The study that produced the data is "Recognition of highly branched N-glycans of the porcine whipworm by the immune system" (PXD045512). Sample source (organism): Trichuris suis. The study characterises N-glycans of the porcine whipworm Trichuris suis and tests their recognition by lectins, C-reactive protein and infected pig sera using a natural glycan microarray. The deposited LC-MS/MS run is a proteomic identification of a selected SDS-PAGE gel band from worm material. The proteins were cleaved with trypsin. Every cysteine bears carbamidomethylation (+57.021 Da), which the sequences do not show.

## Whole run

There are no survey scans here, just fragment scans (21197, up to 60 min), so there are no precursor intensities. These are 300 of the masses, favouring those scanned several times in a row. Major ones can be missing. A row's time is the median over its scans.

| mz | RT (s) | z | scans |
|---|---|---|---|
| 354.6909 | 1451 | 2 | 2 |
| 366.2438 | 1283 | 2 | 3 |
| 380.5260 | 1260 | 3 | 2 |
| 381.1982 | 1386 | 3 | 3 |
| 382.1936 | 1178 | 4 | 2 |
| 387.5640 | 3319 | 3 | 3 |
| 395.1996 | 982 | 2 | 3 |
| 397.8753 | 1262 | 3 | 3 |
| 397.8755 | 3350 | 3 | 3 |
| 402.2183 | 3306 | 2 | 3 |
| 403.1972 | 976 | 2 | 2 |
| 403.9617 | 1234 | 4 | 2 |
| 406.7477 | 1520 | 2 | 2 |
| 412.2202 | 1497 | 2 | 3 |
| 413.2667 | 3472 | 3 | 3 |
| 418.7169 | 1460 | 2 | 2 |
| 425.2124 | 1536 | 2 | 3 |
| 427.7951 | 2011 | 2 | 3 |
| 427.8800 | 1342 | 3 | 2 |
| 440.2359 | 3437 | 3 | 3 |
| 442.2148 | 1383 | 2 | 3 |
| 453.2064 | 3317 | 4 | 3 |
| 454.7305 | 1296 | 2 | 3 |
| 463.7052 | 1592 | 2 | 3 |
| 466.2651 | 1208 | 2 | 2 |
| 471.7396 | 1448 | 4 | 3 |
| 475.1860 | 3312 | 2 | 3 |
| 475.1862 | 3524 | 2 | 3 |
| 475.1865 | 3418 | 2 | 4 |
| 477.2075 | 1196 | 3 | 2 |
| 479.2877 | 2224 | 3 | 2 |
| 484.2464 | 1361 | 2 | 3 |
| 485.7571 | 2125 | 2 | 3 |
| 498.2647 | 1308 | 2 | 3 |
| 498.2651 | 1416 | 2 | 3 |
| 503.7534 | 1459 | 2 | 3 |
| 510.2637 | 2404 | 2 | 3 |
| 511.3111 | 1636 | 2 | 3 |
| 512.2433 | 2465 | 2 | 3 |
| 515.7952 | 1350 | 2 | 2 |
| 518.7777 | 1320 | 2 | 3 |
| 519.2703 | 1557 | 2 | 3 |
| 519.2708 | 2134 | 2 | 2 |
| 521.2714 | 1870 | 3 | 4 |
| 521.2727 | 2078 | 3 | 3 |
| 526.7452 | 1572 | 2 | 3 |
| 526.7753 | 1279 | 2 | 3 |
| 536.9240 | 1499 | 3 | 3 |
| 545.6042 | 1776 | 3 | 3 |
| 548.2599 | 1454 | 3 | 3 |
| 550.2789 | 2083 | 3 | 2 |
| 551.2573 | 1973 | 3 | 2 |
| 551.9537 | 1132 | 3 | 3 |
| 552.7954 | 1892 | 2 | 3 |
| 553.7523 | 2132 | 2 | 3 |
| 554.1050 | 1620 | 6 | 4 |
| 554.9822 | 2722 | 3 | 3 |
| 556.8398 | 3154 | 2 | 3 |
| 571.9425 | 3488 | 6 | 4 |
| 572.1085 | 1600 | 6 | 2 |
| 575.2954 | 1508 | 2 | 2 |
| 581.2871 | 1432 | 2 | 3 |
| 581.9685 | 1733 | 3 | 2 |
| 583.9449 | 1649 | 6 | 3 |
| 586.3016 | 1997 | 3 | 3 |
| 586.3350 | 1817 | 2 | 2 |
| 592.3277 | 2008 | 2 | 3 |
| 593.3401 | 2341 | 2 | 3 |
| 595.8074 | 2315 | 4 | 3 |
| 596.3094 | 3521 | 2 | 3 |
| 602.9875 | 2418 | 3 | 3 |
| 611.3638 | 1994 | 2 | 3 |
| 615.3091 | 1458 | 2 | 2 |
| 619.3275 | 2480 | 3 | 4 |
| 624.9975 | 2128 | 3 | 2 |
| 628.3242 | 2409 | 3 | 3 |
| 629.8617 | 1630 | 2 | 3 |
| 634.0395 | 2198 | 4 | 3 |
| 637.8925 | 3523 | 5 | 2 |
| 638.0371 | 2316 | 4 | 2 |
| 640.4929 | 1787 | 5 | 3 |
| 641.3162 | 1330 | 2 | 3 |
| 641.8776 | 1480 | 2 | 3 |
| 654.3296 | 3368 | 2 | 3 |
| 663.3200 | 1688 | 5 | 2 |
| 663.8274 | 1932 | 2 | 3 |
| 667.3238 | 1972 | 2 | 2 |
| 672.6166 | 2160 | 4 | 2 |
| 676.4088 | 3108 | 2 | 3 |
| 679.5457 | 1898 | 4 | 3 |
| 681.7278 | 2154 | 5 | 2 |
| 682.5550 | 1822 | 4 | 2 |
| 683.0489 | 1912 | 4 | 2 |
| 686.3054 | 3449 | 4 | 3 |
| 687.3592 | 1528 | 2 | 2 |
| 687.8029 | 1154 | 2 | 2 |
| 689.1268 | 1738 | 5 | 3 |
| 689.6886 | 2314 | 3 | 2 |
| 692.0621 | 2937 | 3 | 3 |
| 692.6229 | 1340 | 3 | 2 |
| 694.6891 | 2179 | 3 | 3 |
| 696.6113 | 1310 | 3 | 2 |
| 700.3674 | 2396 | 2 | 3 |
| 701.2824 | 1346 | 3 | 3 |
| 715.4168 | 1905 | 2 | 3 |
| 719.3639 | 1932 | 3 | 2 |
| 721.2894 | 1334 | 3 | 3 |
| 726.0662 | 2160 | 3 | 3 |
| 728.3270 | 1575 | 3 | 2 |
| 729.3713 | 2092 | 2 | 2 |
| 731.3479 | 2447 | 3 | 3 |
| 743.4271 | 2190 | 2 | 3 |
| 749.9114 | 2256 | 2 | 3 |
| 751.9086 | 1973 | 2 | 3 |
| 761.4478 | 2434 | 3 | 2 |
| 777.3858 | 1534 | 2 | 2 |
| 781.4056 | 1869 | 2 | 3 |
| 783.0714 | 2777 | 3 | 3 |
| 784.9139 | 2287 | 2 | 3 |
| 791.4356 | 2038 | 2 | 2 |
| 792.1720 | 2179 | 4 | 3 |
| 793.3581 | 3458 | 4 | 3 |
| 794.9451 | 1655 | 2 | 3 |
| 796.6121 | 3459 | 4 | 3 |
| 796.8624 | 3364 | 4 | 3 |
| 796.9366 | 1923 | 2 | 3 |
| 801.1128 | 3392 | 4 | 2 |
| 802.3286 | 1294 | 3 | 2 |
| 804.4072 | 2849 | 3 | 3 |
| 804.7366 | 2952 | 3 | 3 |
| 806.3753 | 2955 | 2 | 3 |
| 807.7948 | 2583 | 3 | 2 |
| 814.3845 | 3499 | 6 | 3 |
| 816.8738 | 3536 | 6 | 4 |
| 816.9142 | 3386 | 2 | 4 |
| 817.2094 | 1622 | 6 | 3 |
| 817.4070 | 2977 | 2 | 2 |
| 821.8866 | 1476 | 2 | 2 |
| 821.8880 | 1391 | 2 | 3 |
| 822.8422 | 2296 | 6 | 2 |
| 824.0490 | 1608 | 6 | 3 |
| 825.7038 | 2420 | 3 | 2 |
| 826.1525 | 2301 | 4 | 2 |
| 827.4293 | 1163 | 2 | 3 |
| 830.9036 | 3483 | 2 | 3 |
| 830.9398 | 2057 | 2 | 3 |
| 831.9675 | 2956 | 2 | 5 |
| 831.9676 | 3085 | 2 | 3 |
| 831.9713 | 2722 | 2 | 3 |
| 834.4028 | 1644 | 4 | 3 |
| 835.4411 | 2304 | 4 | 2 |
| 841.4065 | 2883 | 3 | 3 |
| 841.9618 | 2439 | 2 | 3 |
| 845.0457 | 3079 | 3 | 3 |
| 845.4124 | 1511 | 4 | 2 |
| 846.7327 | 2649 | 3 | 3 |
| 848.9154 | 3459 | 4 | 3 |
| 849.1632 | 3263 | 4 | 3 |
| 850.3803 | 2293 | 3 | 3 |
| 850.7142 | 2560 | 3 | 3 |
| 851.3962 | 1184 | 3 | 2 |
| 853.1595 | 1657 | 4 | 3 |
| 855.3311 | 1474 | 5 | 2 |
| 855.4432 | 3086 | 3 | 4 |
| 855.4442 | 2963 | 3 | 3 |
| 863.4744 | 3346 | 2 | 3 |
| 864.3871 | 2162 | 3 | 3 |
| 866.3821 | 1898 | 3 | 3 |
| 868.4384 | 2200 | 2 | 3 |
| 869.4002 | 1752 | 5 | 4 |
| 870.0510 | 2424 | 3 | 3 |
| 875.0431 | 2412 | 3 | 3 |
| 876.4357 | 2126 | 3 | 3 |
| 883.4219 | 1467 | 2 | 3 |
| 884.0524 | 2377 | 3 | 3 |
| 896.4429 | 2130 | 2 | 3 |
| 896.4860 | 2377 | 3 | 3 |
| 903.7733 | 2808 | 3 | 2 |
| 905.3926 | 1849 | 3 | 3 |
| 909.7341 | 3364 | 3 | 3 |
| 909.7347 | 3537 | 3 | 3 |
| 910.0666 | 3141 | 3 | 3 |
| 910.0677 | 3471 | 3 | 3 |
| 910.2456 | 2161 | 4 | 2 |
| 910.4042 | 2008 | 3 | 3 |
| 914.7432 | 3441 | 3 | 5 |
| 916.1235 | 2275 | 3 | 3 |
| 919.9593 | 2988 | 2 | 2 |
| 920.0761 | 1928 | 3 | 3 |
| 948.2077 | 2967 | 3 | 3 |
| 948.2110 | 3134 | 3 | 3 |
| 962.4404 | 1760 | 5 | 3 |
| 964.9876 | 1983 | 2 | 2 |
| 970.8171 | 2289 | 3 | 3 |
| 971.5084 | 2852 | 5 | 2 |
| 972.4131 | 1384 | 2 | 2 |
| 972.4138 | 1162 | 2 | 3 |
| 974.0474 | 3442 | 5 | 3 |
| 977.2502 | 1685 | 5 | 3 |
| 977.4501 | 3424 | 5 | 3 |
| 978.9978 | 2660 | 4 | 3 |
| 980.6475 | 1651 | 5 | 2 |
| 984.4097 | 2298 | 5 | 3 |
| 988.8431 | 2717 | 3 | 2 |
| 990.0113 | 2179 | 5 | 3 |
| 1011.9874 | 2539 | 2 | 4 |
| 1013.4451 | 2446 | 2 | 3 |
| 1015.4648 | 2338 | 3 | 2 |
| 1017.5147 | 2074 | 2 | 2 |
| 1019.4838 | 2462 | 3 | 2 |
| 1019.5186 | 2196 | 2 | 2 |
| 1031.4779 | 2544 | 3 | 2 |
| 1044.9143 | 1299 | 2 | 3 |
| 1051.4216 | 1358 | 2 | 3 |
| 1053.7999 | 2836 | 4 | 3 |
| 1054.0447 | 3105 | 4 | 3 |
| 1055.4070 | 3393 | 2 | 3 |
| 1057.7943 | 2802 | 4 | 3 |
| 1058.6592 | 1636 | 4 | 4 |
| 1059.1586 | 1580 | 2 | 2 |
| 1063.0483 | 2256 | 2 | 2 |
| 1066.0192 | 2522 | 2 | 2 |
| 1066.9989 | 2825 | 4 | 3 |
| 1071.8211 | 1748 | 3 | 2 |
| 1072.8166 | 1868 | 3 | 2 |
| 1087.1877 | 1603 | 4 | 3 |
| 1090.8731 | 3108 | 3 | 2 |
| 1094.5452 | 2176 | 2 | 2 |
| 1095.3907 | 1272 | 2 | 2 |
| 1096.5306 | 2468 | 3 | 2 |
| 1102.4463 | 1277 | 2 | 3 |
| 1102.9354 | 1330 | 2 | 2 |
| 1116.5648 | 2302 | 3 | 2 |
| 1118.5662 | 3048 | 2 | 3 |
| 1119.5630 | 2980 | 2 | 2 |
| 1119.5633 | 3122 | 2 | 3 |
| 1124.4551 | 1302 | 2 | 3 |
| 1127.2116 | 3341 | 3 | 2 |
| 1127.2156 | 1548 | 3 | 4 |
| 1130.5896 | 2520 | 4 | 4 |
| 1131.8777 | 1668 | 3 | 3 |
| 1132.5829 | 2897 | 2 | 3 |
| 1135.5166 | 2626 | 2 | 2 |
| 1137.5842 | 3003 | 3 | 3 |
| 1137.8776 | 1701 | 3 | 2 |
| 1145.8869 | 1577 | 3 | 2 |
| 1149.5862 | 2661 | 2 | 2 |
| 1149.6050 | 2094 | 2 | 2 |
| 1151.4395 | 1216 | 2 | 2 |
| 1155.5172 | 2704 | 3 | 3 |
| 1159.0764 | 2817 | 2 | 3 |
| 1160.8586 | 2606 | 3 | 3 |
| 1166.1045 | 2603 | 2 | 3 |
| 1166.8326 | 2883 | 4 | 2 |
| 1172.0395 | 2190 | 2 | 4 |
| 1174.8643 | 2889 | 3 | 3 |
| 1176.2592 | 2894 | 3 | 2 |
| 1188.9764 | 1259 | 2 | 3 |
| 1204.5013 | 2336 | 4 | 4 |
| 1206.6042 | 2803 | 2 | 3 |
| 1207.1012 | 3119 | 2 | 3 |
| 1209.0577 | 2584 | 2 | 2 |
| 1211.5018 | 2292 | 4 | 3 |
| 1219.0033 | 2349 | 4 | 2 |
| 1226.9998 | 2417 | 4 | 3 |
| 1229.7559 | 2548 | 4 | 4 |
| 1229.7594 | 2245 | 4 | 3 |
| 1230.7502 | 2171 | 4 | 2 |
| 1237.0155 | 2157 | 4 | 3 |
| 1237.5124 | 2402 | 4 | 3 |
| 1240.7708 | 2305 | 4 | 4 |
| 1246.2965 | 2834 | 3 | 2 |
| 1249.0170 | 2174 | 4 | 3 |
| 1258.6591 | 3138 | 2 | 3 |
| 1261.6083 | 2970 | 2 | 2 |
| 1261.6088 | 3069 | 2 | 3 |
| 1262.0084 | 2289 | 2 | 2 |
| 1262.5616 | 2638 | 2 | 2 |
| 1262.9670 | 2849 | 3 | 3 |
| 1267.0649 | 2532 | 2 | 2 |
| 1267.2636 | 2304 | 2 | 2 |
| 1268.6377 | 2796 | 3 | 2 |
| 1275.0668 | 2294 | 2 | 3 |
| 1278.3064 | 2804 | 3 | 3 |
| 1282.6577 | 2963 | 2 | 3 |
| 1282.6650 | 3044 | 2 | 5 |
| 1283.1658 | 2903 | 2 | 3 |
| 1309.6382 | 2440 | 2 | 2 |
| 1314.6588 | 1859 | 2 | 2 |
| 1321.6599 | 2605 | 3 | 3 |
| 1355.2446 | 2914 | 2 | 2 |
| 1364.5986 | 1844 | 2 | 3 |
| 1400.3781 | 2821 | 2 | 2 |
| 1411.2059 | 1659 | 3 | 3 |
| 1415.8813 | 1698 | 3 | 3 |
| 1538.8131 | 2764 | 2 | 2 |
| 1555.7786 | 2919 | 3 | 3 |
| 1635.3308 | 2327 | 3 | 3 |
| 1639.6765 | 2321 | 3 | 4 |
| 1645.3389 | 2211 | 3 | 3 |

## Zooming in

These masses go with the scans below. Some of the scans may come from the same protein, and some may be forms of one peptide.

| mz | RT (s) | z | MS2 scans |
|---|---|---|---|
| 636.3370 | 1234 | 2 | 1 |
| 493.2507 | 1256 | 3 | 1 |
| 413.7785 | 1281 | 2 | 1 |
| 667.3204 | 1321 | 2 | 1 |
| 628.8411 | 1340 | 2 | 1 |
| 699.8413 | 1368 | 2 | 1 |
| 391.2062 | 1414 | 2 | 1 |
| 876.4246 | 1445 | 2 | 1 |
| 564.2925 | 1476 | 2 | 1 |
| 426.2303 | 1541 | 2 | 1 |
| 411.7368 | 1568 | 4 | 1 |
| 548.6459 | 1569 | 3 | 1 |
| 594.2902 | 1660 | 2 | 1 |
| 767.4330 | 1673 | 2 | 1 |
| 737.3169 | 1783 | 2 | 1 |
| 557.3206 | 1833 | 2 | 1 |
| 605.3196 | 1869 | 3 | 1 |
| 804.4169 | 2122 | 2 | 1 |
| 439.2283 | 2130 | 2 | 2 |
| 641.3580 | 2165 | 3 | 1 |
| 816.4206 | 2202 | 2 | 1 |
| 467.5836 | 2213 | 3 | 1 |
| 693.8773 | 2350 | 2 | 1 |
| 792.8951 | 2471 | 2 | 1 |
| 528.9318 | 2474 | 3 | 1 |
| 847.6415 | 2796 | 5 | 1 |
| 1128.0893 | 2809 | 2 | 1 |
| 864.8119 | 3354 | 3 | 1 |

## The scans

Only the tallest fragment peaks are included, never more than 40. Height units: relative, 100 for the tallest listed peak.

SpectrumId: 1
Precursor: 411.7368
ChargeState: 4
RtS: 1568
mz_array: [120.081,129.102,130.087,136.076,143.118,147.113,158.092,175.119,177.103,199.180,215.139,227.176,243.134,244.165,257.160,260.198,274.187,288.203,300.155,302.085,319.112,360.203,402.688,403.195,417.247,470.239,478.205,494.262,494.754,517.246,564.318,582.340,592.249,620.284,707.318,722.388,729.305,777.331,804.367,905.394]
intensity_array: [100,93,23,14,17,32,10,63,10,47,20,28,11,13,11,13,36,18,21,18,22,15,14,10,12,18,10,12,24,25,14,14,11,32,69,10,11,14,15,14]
Marked peaks: y1 (147.11) | y2 (260.20) | y5 (582.34) | y6++ (360.20) | b2 (227.18) | y1-H2O (129.10) | y1-NH3 (130.09) | y9-NH3++ (494.75) | a2 (199.18) | internal-LEG (300.16)
Assignment: ILLEGIQSAHANHLK
Assignment confidence: 90%

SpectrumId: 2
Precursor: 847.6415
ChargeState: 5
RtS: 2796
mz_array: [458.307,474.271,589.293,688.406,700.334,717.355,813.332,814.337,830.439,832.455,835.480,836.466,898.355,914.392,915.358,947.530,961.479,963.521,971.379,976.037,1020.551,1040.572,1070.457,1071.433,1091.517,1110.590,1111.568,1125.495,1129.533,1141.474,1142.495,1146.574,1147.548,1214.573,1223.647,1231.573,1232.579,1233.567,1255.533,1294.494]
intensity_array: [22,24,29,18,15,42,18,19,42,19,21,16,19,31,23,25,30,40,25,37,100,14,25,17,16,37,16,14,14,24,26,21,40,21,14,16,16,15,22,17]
Marked peaks: nothing assigned
Assignment: unidentified

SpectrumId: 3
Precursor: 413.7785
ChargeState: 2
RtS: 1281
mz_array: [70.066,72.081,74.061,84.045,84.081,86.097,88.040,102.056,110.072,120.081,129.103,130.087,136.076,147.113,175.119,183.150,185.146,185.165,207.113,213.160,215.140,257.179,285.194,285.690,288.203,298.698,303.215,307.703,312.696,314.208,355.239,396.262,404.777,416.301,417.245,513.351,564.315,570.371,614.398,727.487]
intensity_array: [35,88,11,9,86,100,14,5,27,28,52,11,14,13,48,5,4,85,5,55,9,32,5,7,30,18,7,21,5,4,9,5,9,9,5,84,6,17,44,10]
Marked peaks: y1 (175.12) | y2 (303.22) | y3 (416.30) | y4 (513.35) | y4++ (257.18) | y5 (614.40) | y5++ (307.70) | y6 (727.49) | b2 (213.16) | b3 (314.21) | y5-H2O++ (298.70) | y6-H2O++ (355.24) | a2 (185.17) | precursor-H2O++ (404.78) | internal-LT (215.14) | immonium P (70.07) | immonium V (72.08) | immonium T (74.06) | immonium K-NH3 (84.08) | immonium L/I (86.10)
Assignment: VLTPLKR
Assignment confidence: 99%

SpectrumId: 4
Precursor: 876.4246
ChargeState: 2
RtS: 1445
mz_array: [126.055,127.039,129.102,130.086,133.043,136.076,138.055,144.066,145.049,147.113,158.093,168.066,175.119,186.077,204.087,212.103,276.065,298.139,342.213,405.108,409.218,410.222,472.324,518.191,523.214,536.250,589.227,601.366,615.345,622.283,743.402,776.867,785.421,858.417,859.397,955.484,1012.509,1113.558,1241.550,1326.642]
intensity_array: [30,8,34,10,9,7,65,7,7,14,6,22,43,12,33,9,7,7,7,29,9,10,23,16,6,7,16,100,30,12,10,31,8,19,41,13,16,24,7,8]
Marked peaks: y1 (147.11) | y6 (615.35) | y8 (743.40) | y9 (858.42) | y10 (955.48) | y11 (1012.51) | y12 (1113.56) | y14 (1326.64) | y1-H2O (129.10) | y1-NH3 (130.09) | b6-NH3 (523.21) | b7-NH3 (622.28) | internal-PEA (298.14)
Assignment: GPEAANVTGPDGAPVQGSK
Assignment confidence: 90%

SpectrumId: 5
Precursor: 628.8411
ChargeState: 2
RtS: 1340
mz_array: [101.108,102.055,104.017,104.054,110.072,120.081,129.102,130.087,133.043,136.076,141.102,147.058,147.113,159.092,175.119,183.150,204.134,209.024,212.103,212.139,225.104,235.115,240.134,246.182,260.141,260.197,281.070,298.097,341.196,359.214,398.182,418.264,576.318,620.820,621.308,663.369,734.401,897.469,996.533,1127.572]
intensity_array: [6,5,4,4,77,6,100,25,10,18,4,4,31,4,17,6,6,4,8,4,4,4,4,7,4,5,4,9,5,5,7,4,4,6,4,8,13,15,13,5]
Marked peaks: y1 (147.11) | y2 (260.20) | y4 (418.26) | y7 (663.37) | y8 (734.40) | y9 (897.47) | y10 (996.53) | y11 (1127.57) | b2 (260.14) | b3 (359.21) | y1-H2O (129.10) | y1-NH3 (130.09) | b3-H2O (341.20) | a1 (101.11) | immonium M (104.05) | immonium Y (136.08)
Assignment: KMVYASSASAIK isolated at M+1
Assignment confidence: 99%

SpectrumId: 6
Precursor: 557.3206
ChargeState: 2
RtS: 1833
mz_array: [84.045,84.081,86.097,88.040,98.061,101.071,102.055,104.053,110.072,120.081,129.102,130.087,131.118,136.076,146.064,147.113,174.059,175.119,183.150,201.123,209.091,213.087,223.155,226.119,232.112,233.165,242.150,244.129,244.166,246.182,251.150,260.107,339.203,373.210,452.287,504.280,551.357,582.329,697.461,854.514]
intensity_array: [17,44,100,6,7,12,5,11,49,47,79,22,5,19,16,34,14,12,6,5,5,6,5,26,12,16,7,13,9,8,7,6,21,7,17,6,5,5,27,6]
Marked peaks: y1 (147.11) | y2 (246.18) | y4++ (244.17) | y6 (697.46) | b1 (174.06) | y1-H2O (129.10) | y1-NH3 (130.09) | a1 (146.06) | internal-PIQ (339.20) | internal-PIQL (452.29) | internal-PIQLV (551.36) | immonium Q-NH3 (84.05) | immonium K-NH3 (84.08) | immonium L/I (86.10) | immonium D (88.04) | immonium Q (101.07) | immonium M (104.05)
Assignment: (ac)-MDKPIQLVK
Assignment confidence: 98%

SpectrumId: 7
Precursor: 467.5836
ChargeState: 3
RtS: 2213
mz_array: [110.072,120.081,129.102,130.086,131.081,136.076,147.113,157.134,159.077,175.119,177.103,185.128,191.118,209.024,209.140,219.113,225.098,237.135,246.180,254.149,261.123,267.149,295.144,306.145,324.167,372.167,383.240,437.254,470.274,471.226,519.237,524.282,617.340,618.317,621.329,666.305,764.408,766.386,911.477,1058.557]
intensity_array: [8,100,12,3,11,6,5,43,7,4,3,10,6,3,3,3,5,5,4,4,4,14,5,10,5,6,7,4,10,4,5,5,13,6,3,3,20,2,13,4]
Marked peaks: y1 (147.11) | y2 (246.18) | y3 (383.24) | y4 (470.27) | y5 (617.34) | y6 (764.41) | y7 (911.48) | b2 (185.13) | y1-H2O (129.10) | y1-NH3 (130.09) | b3-H2O (254.15) | b7-H2O (766.39) | a2 (157.13) | internal-SA-CO (131.08) | internal-SA (159.08) | internal-AF-CO (191.12) | internal-HV-CO (209.14) | internal-AF (219.11) | internal-SH (225.10) | internal-HV (237.14) | internal-FF-CO (267.15) | internal-FF (295.14) | internal-SAF (306.15) | internal-SHV (324.17) | internal-FSH (372.17) | internal-FFSH (519.24) | immonium H (110.07) | immonium F (120.08)
Assignment: ALSAFFFFSHVK
Assignment confidence: 99%

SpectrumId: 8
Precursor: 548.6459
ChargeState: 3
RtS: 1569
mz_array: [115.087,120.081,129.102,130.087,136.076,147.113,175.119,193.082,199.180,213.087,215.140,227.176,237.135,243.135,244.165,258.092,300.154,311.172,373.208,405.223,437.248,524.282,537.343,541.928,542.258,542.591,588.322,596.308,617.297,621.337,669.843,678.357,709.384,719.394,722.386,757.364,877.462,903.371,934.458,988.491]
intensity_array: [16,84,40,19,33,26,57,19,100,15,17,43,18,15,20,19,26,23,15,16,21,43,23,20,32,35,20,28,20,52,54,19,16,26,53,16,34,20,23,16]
Marked peaks: y1 (147.11) | y6 (719.39) | y8 (877.46) | y11++ (588.32) | y13++ (709.38) | b2 (227.18) | y1-H2O (129.10) | y1-NH3 (130.09) | y9-NH3 (988.49) | a2 (199.18) | internal-LEG (300.15)
Assignment: ILLEGIQSAHANHLK
Assignment confidence: 90%

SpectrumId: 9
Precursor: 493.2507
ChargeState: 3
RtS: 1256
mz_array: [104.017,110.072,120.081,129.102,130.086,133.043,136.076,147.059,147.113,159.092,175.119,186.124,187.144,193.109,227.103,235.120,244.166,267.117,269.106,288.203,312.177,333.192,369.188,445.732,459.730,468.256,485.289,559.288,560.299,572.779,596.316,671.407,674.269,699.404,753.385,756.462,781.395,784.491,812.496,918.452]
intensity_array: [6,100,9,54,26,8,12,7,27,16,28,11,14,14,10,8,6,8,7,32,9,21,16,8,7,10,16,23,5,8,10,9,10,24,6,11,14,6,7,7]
Marked peaks: y1 (147.11) | y2 (333.19) | y4 (559.29) | b3 (369.19) | b4 (468.26) | b5 (596.32) | b7 (781.40) | b8 (918.45) | b8++ (459.73) | b10++ (572.78) | y1-H2O (129.10) | y1-NH3 (130.09) | internal-PE (227.10) | internal-HP (235.12) | immonium H (110.07) | immonium W (159.09)
Assignment: RPDVQQGHPEWK isolated at M+1
Assignment confidence: 99%

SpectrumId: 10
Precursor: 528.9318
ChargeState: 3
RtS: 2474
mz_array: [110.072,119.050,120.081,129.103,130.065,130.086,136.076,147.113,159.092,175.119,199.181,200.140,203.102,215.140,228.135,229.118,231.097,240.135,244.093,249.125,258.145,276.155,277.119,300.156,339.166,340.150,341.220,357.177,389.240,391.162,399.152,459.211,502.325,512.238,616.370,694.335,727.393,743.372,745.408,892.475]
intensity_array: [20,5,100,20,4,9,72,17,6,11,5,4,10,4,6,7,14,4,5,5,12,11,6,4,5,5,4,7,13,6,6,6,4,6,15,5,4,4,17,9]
Marked peaks: y1 (147.11) | y2 (276.16) | y3 (389.24) | y4 (502.33) | y5 (616.37) | y6 (745.41) | y7 (892.48) | b2 (231.10) | b4 (459.21) | y1-H2O (129.10) | y1-NH3 (130.09) | y2-H2O (258.15) | y6-H2O (727.39) | b5-H2O (512.24) | a2 (203.10) | internal-NL-CO (200.14) | internal-NL (228.14) | internal-LD (229.12) | internal-EN (244.09) | internal-FE-CO (249.13) | internal-FE (277.12) | internal-LDA (300.16) | internal-ENL-H2O (339.17) | internal-NLL (341.22) | internal-ENL (357.18) | internal-FEN (391.16) | immonium F (120.08) | immonium Y (136.08)
Assignment: TELDAYFENLLEK
Assignment confidence: 99%

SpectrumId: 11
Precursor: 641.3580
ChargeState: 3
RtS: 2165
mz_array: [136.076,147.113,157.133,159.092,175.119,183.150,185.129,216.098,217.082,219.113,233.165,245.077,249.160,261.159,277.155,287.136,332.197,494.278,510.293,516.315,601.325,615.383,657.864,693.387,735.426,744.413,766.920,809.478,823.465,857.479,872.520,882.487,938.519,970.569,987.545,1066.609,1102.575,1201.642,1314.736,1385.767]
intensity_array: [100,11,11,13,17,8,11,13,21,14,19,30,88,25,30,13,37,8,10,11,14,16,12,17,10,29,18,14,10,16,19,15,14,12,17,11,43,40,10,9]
Marked peaks: y1 (175.12) | y4 (516.32) | y5 (615.38) | y7 (872.52) | y8 (987.55) | y8++ (494.28) | y9 (1102.58) | y10 (1201.64) | y10++ (601.33) | y11 (1314.74) | y11++ (657.86) | y12 (1385.77) | y12++ (693.39) | y13++ (766.92) | y14++ (823.47) | b2 (277.16) | y2-NH3 (287.14) | a2 (249.16) | internal-AI-CO (157.13) | internal-AI (185.13) | internal-FA (219.11) | internal-IF-CO (233.17) | internal-IF (261.16) | internal-IFA (332.20) | immonium Y (136.08)
Assignment: YIIFAIVDDKEVIVER
Assignment confidence: 99%

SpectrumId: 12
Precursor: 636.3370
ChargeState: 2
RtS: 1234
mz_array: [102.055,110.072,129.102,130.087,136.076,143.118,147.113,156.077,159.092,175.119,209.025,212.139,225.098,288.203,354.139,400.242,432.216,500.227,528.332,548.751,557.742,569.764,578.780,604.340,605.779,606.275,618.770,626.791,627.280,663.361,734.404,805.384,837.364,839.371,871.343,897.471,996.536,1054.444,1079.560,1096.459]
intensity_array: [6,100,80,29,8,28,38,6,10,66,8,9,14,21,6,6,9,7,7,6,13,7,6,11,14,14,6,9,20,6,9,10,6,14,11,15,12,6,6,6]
Marked peaks: y1 (147.11) | y7 (663.36) | y8 (734.40) | y9 (897.47) | y10 (996.54) | y1-H2O (129.10) | y1-NH3 (130.09) | b2-CH4SO (212.14) | precursor-CH4SO++ (604.34) | immonium Y (136.08)
Assignment: KM(ox)VYASSASAIK
Assignment confidence: 90%

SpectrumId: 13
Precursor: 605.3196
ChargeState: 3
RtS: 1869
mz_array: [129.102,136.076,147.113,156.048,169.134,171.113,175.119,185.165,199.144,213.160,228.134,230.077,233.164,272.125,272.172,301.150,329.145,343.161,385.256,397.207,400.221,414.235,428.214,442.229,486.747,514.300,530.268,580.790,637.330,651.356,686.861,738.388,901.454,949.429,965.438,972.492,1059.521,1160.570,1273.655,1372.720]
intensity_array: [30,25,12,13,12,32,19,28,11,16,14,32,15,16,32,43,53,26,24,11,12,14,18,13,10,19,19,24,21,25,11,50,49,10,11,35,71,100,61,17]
Marked peaks: y1 (175.12) | y2 (272.17) | y3 (385.26) | y4 (514.30) | y5 (651.36) | y6 (738.39) | y7 (901.45) | y8 (972.49) | y8++ (486.75) | y9 (1059.52) | y9++ (530.27) | y10 (1160.57) | y10++ (580.79) | y11 (1273.66) | y11++ (637.33) | y12 (1372.72) | y12++ (686.86) | b2 (171.11) | b3 (228.13) | b4 (343.16) | b5 (442.23) | a5 (414.24) | internal-VL-CO (185.17) | internal-VV (199.14) | internal-VL (213.16) | internal-GGD (230.08) | internal-GDV (272.13) | internal-GGDV (329.15) | immonium Y (136.08)
Assignment: IGGDVVLTSAYSHELPR
Assignment confidence: 99%

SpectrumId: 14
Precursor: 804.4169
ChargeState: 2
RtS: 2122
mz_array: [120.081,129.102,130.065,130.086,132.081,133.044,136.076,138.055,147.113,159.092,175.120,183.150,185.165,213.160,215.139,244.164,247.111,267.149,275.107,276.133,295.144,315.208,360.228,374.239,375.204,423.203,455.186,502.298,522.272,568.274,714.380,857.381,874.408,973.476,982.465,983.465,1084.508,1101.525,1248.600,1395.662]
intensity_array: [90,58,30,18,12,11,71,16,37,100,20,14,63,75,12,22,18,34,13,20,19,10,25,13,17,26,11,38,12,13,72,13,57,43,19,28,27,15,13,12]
Marked peaks: y1 (147.11) | y3 (374.24) | y5 (502.30) | y7 (714.38) | y8 (874.41) | y9 (973.48) | y10 (1101.53) | y11 (1248.60) | y12 (1395.66) | b2 (213.16) | b3 (360.23) | y1-H2O (129.10) | y1-NH3 (130.09) | y8-NH3 (857.38) | y10-NH3 (1084.51) | a2 (185.17) | internal-FF-CO (267.15) | internal-FQ (276.13) | internal-FF (295.14) | internal-FQV (375.20) | internal-FFQ (423.20) | internal-PDGAN (455.19) | internal-VFFQ (522.27) | internal-PDGANI (568.27) | immonium F (120.08) | immonium C(cam) (133.04)
Assignment: IVFFQVCPDGANIK
Assignment confidence: 99%

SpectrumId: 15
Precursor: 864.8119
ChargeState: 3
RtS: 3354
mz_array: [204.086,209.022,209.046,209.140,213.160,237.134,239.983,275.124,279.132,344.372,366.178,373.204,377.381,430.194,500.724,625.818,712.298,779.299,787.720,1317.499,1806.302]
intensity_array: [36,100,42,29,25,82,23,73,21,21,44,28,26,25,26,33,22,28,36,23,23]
Marked peaks: nothing assigned
Assignment: no confident match

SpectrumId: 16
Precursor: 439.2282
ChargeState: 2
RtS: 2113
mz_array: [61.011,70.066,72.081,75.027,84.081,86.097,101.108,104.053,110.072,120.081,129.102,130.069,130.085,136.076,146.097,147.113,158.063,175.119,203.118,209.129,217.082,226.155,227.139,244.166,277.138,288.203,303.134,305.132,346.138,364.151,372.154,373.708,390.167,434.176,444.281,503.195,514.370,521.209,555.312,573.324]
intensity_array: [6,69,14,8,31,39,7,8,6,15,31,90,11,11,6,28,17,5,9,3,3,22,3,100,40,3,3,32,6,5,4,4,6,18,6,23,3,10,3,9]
Marked peaks: y1 (147.11) | y2 (244.17) | y4 (444.28) | b4 (434.18) | y1-H2O (129.10) | y1-NH3 (130.09) | y2-H2O (226.16) | y2-NH3 (227.14) | b5-H2O (503.20) | immonium P (70.07) | immonium K-NH3 (84.08) | immonium L/I (86.10) | immonium K (101.11) | immonium M (104.05)
Assignment: TM(ox)NASLPK
Assignment confidence: 65%

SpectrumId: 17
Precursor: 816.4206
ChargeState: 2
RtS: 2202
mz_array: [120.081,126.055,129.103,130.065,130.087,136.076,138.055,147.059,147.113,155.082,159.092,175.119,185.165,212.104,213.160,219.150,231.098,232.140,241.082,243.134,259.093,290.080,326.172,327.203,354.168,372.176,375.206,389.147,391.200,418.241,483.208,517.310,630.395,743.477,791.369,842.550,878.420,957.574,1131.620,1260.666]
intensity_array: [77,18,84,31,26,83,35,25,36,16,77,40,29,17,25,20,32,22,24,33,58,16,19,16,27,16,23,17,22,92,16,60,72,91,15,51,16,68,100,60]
Marked peaks: nothing assigned
Assignment: none found

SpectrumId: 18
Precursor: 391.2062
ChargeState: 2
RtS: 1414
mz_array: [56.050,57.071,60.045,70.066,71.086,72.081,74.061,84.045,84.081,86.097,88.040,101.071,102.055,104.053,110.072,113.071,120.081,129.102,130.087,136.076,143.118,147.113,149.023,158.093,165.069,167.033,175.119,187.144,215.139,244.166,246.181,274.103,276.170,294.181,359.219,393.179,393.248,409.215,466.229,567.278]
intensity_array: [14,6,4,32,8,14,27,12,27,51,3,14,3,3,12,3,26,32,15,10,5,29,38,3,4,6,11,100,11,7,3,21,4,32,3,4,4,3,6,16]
Marked peaks: y1 (147.11) | y2 (294.18) | y4 (466.23) | y5 (567.28) | b2 (215.14) | y1-H2O (129.10) | y1-NH3 (130.09) | y2-H2O (276.17) | a1 (74.06) | a2 (187.14) | internal-TGD (274.10) | immonium K-NH3 (84.08) | immonium L/I (86.10) | immonium D (88.04) | immonium F (120.08)
Assignment: TLTGDFK
Assignment confidence: 90%

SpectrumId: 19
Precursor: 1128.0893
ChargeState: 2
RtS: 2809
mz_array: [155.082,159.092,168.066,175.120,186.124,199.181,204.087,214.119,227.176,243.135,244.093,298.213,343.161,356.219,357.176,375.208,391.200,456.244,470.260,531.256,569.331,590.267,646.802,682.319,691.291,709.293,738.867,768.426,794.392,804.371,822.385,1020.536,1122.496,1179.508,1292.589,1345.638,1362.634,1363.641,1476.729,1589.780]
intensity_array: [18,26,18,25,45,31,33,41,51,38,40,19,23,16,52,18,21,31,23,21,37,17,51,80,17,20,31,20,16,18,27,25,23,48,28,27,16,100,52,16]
Marked peaks: nothing assigned
Assignment: no confident match

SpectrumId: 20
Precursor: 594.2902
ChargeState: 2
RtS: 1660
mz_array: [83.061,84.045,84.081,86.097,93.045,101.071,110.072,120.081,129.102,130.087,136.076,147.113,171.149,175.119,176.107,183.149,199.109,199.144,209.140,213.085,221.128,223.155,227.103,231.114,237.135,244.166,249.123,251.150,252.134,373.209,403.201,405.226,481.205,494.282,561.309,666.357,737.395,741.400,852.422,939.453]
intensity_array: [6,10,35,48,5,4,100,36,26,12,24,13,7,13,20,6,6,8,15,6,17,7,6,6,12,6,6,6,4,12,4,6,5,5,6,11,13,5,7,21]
Marked peaks: y1 (175.12) | y6 (666.36) | y7 (737.40) | y8 (852.42) | y9 (939.45) | b2 (249.12) | y3-H2O (405.23) | b2-H2O (231.11) | a2 (221.13) | immonium F (120.08)
Assignment: FTSDAATAFTR
Assignment confidence: 99%

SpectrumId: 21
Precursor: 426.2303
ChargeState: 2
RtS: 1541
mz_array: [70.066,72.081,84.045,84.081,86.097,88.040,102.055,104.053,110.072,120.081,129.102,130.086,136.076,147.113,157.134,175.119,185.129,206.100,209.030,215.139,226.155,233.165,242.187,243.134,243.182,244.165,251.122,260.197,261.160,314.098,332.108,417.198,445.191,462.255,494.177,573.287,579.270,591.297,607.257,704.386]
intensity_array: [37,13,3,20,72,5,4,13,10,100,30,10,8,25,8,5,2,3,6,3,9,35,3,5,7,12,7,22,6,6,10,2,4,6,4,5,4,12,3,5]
Marked peaks: y1 (147.11) | y2 (260.20) | y4 (462.26) | y5 (591.30) | y6 (704.39) | b2 (261.16) | y1-H2O (129.10) | y1-NH3 (130.09) | y2-H2O (242.19) | y5-H2O (573.29) | a2 (233.17) | internal-LE-CO (215.14) | internal-LE (243.13) | internal-ESD-H2O (314.10) | internal-ESD (332.11) | internal-LESD (445.19) | immonium E-H2O (84.05) | immonium K-NH3 (84.08) | immonium L/I (86.10) | immonium D (88.04) | immonium E (102.06) | immonium F (120.08)
Assignment: FLESDIK
Assignment confidence: 90%

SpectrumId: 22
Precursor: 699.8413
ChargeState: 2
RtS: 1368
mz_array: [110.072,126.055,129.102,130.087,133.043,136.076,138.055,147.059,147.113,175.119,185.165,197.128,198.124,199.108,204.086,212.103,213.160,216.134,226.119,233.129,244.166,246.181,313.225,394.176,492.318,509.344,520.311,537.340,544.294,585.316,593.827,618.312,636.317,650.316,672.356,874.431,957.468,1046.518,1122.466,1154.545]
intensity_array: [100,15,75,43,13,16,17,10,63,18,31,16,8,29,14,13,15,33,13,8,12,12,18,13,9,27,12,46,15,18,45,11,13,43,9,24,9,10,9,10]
Marked peaks: nothing assigned
Assignment: no reliable match

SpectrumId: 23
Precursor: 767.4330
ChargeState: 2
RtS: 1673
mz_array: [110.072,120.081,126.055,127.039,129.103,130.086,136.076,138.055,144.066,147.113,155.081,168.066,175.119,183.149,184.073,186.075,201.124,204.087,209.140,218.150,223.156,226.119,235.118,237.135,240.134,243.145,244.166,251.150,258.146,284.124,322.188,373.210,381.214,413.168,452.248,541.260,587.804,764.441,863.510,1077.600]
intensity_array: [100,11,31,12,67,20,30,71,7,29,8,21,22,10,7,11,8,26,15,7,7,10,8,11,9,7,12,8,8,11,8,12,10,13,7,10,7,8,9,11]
Marked peaks: y1 (147.11) | y2 (218.15) | y3 (381.21) | y4 (452.25) | y7 (764.44) | y8 (863.51) | y10 (1077.60) | y1-H2O (129.10) | y1-NH3 (130.09) | y2-NH3 (201.12) | immonium Y (136.08)
Assignment: ITNKDVVAQIAYAK
Assignment confidence: 99%

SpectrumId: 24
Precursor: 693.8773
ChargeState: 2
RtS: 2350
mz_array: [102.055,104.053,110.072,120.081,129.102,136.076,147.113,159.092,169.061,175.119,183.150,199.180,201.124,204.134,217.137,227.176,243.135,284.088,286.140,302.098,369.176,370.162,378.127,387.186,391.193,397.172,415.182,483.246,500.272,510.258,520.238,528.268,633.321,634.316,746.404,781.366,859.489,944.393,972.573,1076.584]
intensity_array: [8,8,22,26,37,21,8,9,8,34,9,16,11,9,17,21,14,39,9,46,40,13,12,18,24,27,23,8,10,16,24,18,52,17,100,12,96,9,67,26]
Marked peaks: y1 (175.12) | y3 (391.19) | y4 (520.24) | y5 (633.32) | y6 (746.40) | y7 (859.49) | y8 (972.57) | b3 (302.10) | b4 (415.18) | b5 (528.27) | b2-H2O (169.06) | b3-H2O (284.09) | b4-H2O (397.17) | b5-H2O (510.26) | a1 (102.06) | a4 (387.19) | a5 (500.27) | internal-IL-CO (199.18) | internal-IL (227.18) | internal-LE (243.14) | internal-GDI (286.14)
Assignment: EGDILILLESER
Assignment confidence: 99%

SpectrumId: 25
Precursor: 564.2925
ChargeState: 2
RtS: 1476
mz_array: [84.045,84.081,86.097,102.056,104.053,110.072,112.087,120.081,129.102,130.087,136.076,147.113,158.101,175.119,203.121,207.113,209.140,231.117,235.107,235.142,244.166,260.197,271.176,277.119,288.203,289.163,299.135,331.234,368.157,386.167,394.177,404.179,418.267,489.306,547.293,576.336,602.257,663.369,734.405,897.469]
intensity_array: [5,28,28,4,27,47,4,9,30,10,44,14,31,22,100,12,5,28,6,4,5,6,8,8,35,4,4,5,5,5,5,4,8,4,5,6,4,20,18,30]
Against scan 12, this peptide measures about 144.09 Da lighter. The peaks in common include scan 12's y1, y7, y8 and y9.
Marked peaks: y1 (147.11) | y2 (260.20) | y3 (331.23) | y4 (418.27) | y5 (489.31) | y6 (576.34) | y7 (663.37) | y8 (734.41) | y9 (897.47) | b2 (231.12) | b3 (394.18) | y1-H2O (129.10) | y1-NH3 (130.09) | a2 (203.12) | internal-YA-CO (207.11) | internal-YA (235.11) | immonium K-NH3 (84.08) | immonium L/I (86.10) | immonium M (104.05) | immonium Y (136.08)
Assignment: MVYASSASAIK
Assignment confidence: 99%

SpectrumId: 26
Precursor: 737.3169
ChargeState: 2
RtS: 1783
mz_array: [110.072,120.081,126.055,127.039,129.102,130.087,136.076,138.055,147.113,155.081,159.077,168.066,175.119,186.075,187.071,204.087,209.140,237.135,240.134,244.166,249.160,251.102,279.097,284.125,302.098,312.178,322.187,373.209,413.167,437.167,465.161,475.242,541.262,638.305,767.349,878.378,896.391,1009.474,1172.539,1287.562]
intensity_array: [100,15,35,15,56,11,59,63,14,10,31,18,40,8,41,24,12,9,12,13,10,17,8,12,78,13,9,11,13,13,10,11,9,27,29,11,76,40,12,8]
Marked peaks: y1 (175.12) | y2 (312.18) | y3 (475.24) | y4 (638.31) | y5 (767.35) | y6 (896.39) | y7 (1009.47) | y8 (1172.54) | y9 (1287.56) | b2 (187.07) | b3 (302.10) | b4 (465.16) | y6-H2O (878.38) | a2 (159.08) | a4 (437.17) | internal-DY-CO (251.10) | internal-DY (279.10) | immonium H (110.07) | immonium Y (136.08)
Assignment: DADYIEEYYHR
Assignment confidence: 99%

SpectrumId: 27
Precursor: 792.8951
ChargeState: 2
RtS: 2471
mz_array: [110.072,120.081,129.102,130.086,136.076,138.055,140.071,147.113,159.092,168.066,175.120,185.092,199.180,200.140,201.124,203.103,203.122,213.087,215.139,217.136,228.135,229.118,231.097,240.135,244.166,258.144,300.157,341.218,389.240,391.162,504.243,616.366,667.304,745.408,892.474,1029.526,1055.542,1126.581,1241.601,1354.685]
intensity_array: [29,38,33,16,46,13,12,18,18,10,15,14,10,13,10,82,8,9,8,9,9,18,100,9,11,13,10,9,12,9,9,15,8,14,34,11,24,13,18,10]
Same neutral mass as scan 10, in a different charge state and at about the same time. Shared peaks include that scan's b2, y1, y3, y5, y6 and y7.
Marked peaks: y1 (147.11) | y3 (389.24) | y5 (616.37) | y6 (745.41) | y7 (892.47) | y8 (1055.54) | y9 (1126.58) | y10 (1241.60) | y11 (1354.69) | b2 (231.10) | y1-H2O (129.10) | y1-NH3 (130.09) | y2-H2O (258.14) | b2-H2O (213.09) | a2 (203.10) | internal-NL-CO (200.14) | internal-LD-CO (201.12) | internal-NL (228.14) | internal-LD (229.12) | internal-LDA (300.16) | internal-NLL (341.22) | internal-FEN (391.16) | internal-FENL (504.24) | immonium F (120.08) | immonium Y (136.08)
Assignment: TELDAYFENLLEK
Assignment confidence: 99%

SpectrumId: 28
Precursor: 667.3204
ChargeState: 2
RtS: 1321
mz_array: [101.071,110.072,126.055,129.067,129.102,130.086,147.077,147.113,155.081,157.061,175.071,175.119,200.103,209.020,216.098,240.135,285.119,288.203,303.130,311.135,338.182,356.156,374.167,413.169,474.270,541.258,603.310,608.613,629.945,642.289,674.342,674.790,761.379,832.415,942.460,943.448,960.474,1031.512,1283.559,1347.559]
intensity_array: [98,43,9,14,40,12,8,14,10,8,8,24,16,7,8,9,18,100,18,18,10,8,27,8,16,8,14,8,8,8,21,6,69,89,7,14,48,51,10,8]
Marked peaks: y1 (175.12) | y2 (288.20) | y4 (474.27) | y5 (603.31) | y6 (674.34) | y7 (761.38) | y8 (832.42) | y9 (960.47) | y10 (1031.51) | b2 (175.07) | b3 (303.13) | b4 (374.17) | y9-H2O (942.46) | y9-NH3 (943.45) | b2-H2O (157.06) | b3-H2O (285.12) | b4-H2O (356.16) | b7-H2O (642.29) | a2 (147.08) | internal-QA (200.10) | internal-SQ (216.10) | immonium Q (101.07)
Assignment: SSQAQASAEADLR
Assignment confidence: 99%

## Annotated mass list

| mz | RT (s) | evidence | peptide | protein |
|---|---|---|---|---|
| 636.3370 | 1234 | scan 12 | KM(ox)VYASSASAIK | ADF-H domain-containing protein (A0A085LKC4) |
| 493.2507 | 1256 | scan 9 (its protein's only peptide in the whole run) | RPDVQQGHPEWK isolated at M+1 | HMG box domain-containing protein (A0A085NPU3) (rests on one peptide) |
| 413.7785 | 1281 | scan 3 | VLTPLKR | BAR domain-containing protein (A0A085MPG9) |
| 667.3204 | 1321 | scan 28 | SSQAQASAEADLR | BAR domain-containing protein (A0A085MPG9) |
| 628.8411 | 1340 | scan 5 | KMVYASSASAIK isolated at M+1 | ADF-H domain-containing protein (A0A085LKC4) |
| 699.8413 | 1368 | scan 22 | unknown | - |
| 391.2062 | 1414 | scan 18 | TLTGDFK | ADF-H domain-containing protein (A0A085LKC4) |
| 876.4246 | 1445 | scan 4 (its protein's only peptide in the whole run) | GPEAANVTGPDGAPVQGSK | CSD domain-containing protein (A0A085LZJ5) (rests on one peptide) |
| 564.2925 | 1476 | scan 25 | MVYASSASAIK | ADF-H domain-containing protein (A0A085LKC4) |
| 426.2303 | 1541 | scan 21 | FLESDIK | BAR domain-containing protein (A0A085MPG9) |
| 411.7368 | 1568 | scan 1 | ILLEGIQSAHANHLK | BAR domain-containing protein (A0A085MPG9) |
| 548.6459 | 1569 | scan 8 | ILLEGIQSAHANHLK | BAR domain-containing protein (A0A085MPG9) |
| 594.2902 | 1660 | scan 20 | FTSDAATAFTR | BAR domain-containing protein (A0A085MPG9) |
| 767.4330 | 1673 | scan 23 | ITNKDVVAQIAYAK | Large ribosomal subunit protein uL18 (A0A085NEM2) |
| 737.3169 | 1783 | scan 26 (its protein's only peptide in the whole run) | DADYIEEYYHR | Uncharacterized protein (A0A085MZD2) (rests on one peptide) |
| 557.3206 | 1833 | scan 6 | (ac)-MDKPIQLVK | Small ribosomal subunit protein eS28 (A0A085M8H7) |
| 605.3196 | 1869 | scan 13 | IGGDVVLTSAYSHELPR | Large ribosomal subunit protein uL18 (A0A085NEM2) |
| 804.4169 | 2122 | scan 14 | IVFFQVCPDGANIK | ADF-H domain-containing protein (A0A085LKC4) |
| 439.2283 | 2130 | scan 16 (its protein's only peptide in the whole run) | TM(ox)NASLPK (uncertain) | Uncharacterized protein (A0A085NAF9), if the peptide is right (rests on one peptide) |
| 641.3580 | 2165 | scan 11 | YIIFAIVDDKEVIVER | ADF-H domain-containing protein (A0A085LKC4) |
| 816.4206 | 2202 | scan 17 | unknown | - |
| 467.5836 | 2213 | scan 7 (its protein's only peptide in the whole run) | ALSAFFFFSHVK | HMG box domain-containing protein (A0A085NPU3) (rests on one peptide) |
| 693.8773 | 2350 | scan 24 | EGDILILLESER | Small ribosomal subunit protein eS28 (A0A085M8H7) |
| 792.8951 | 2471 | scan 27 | TELDAYFENLLEK | BAR domain-containing protein (A0A085MPG9) |
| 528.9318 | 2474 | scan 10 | TELDAYFENLLEK | BAR domain-containing protein (A0A085MPG9) |
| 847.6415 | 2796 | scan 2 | unknown | - |
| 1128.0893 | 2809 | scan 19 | unknown | - |
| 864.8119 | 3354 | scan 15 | unknown | - |

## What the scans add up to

- Scans 1, 3, 8, 10, 20, 21, 27 and 28: 6 peptides of BAR domain-containing protein (M513_00278, A0A085MPG9). These scans cover residues 8-18, 33-45, 140-153, 181-193 and 208-222 of its 272 residues.
- Scans 5, 11, 12, 14, 18 and 25: 5 peptides of ADF-H domain-containing protein (M513_13705, A0A085LKC4). These scans cover residues 97-112, 144-150, 176-189 and 191-202 of its 239 residues.
- Scans 6 and 24: 2 peptides of Small ribosomal subunit protein eS28 (M513_05629, A0A085M8H7). These scans cover residues 1-9 and 48-59 of its 65 residues.
- Scans 7 and 9: 2 peptides of HMG box domain-containing protein (M513_06357, A0A085NPU3). These scans cover residues 102-125 of its 212 residues.
- Scans 13 and 23: 2 peptides of Large ribosomal subunit protein uL18 (M513_10361, A0A085NEM2). These scans cover residues 55-85 of its 347 residues.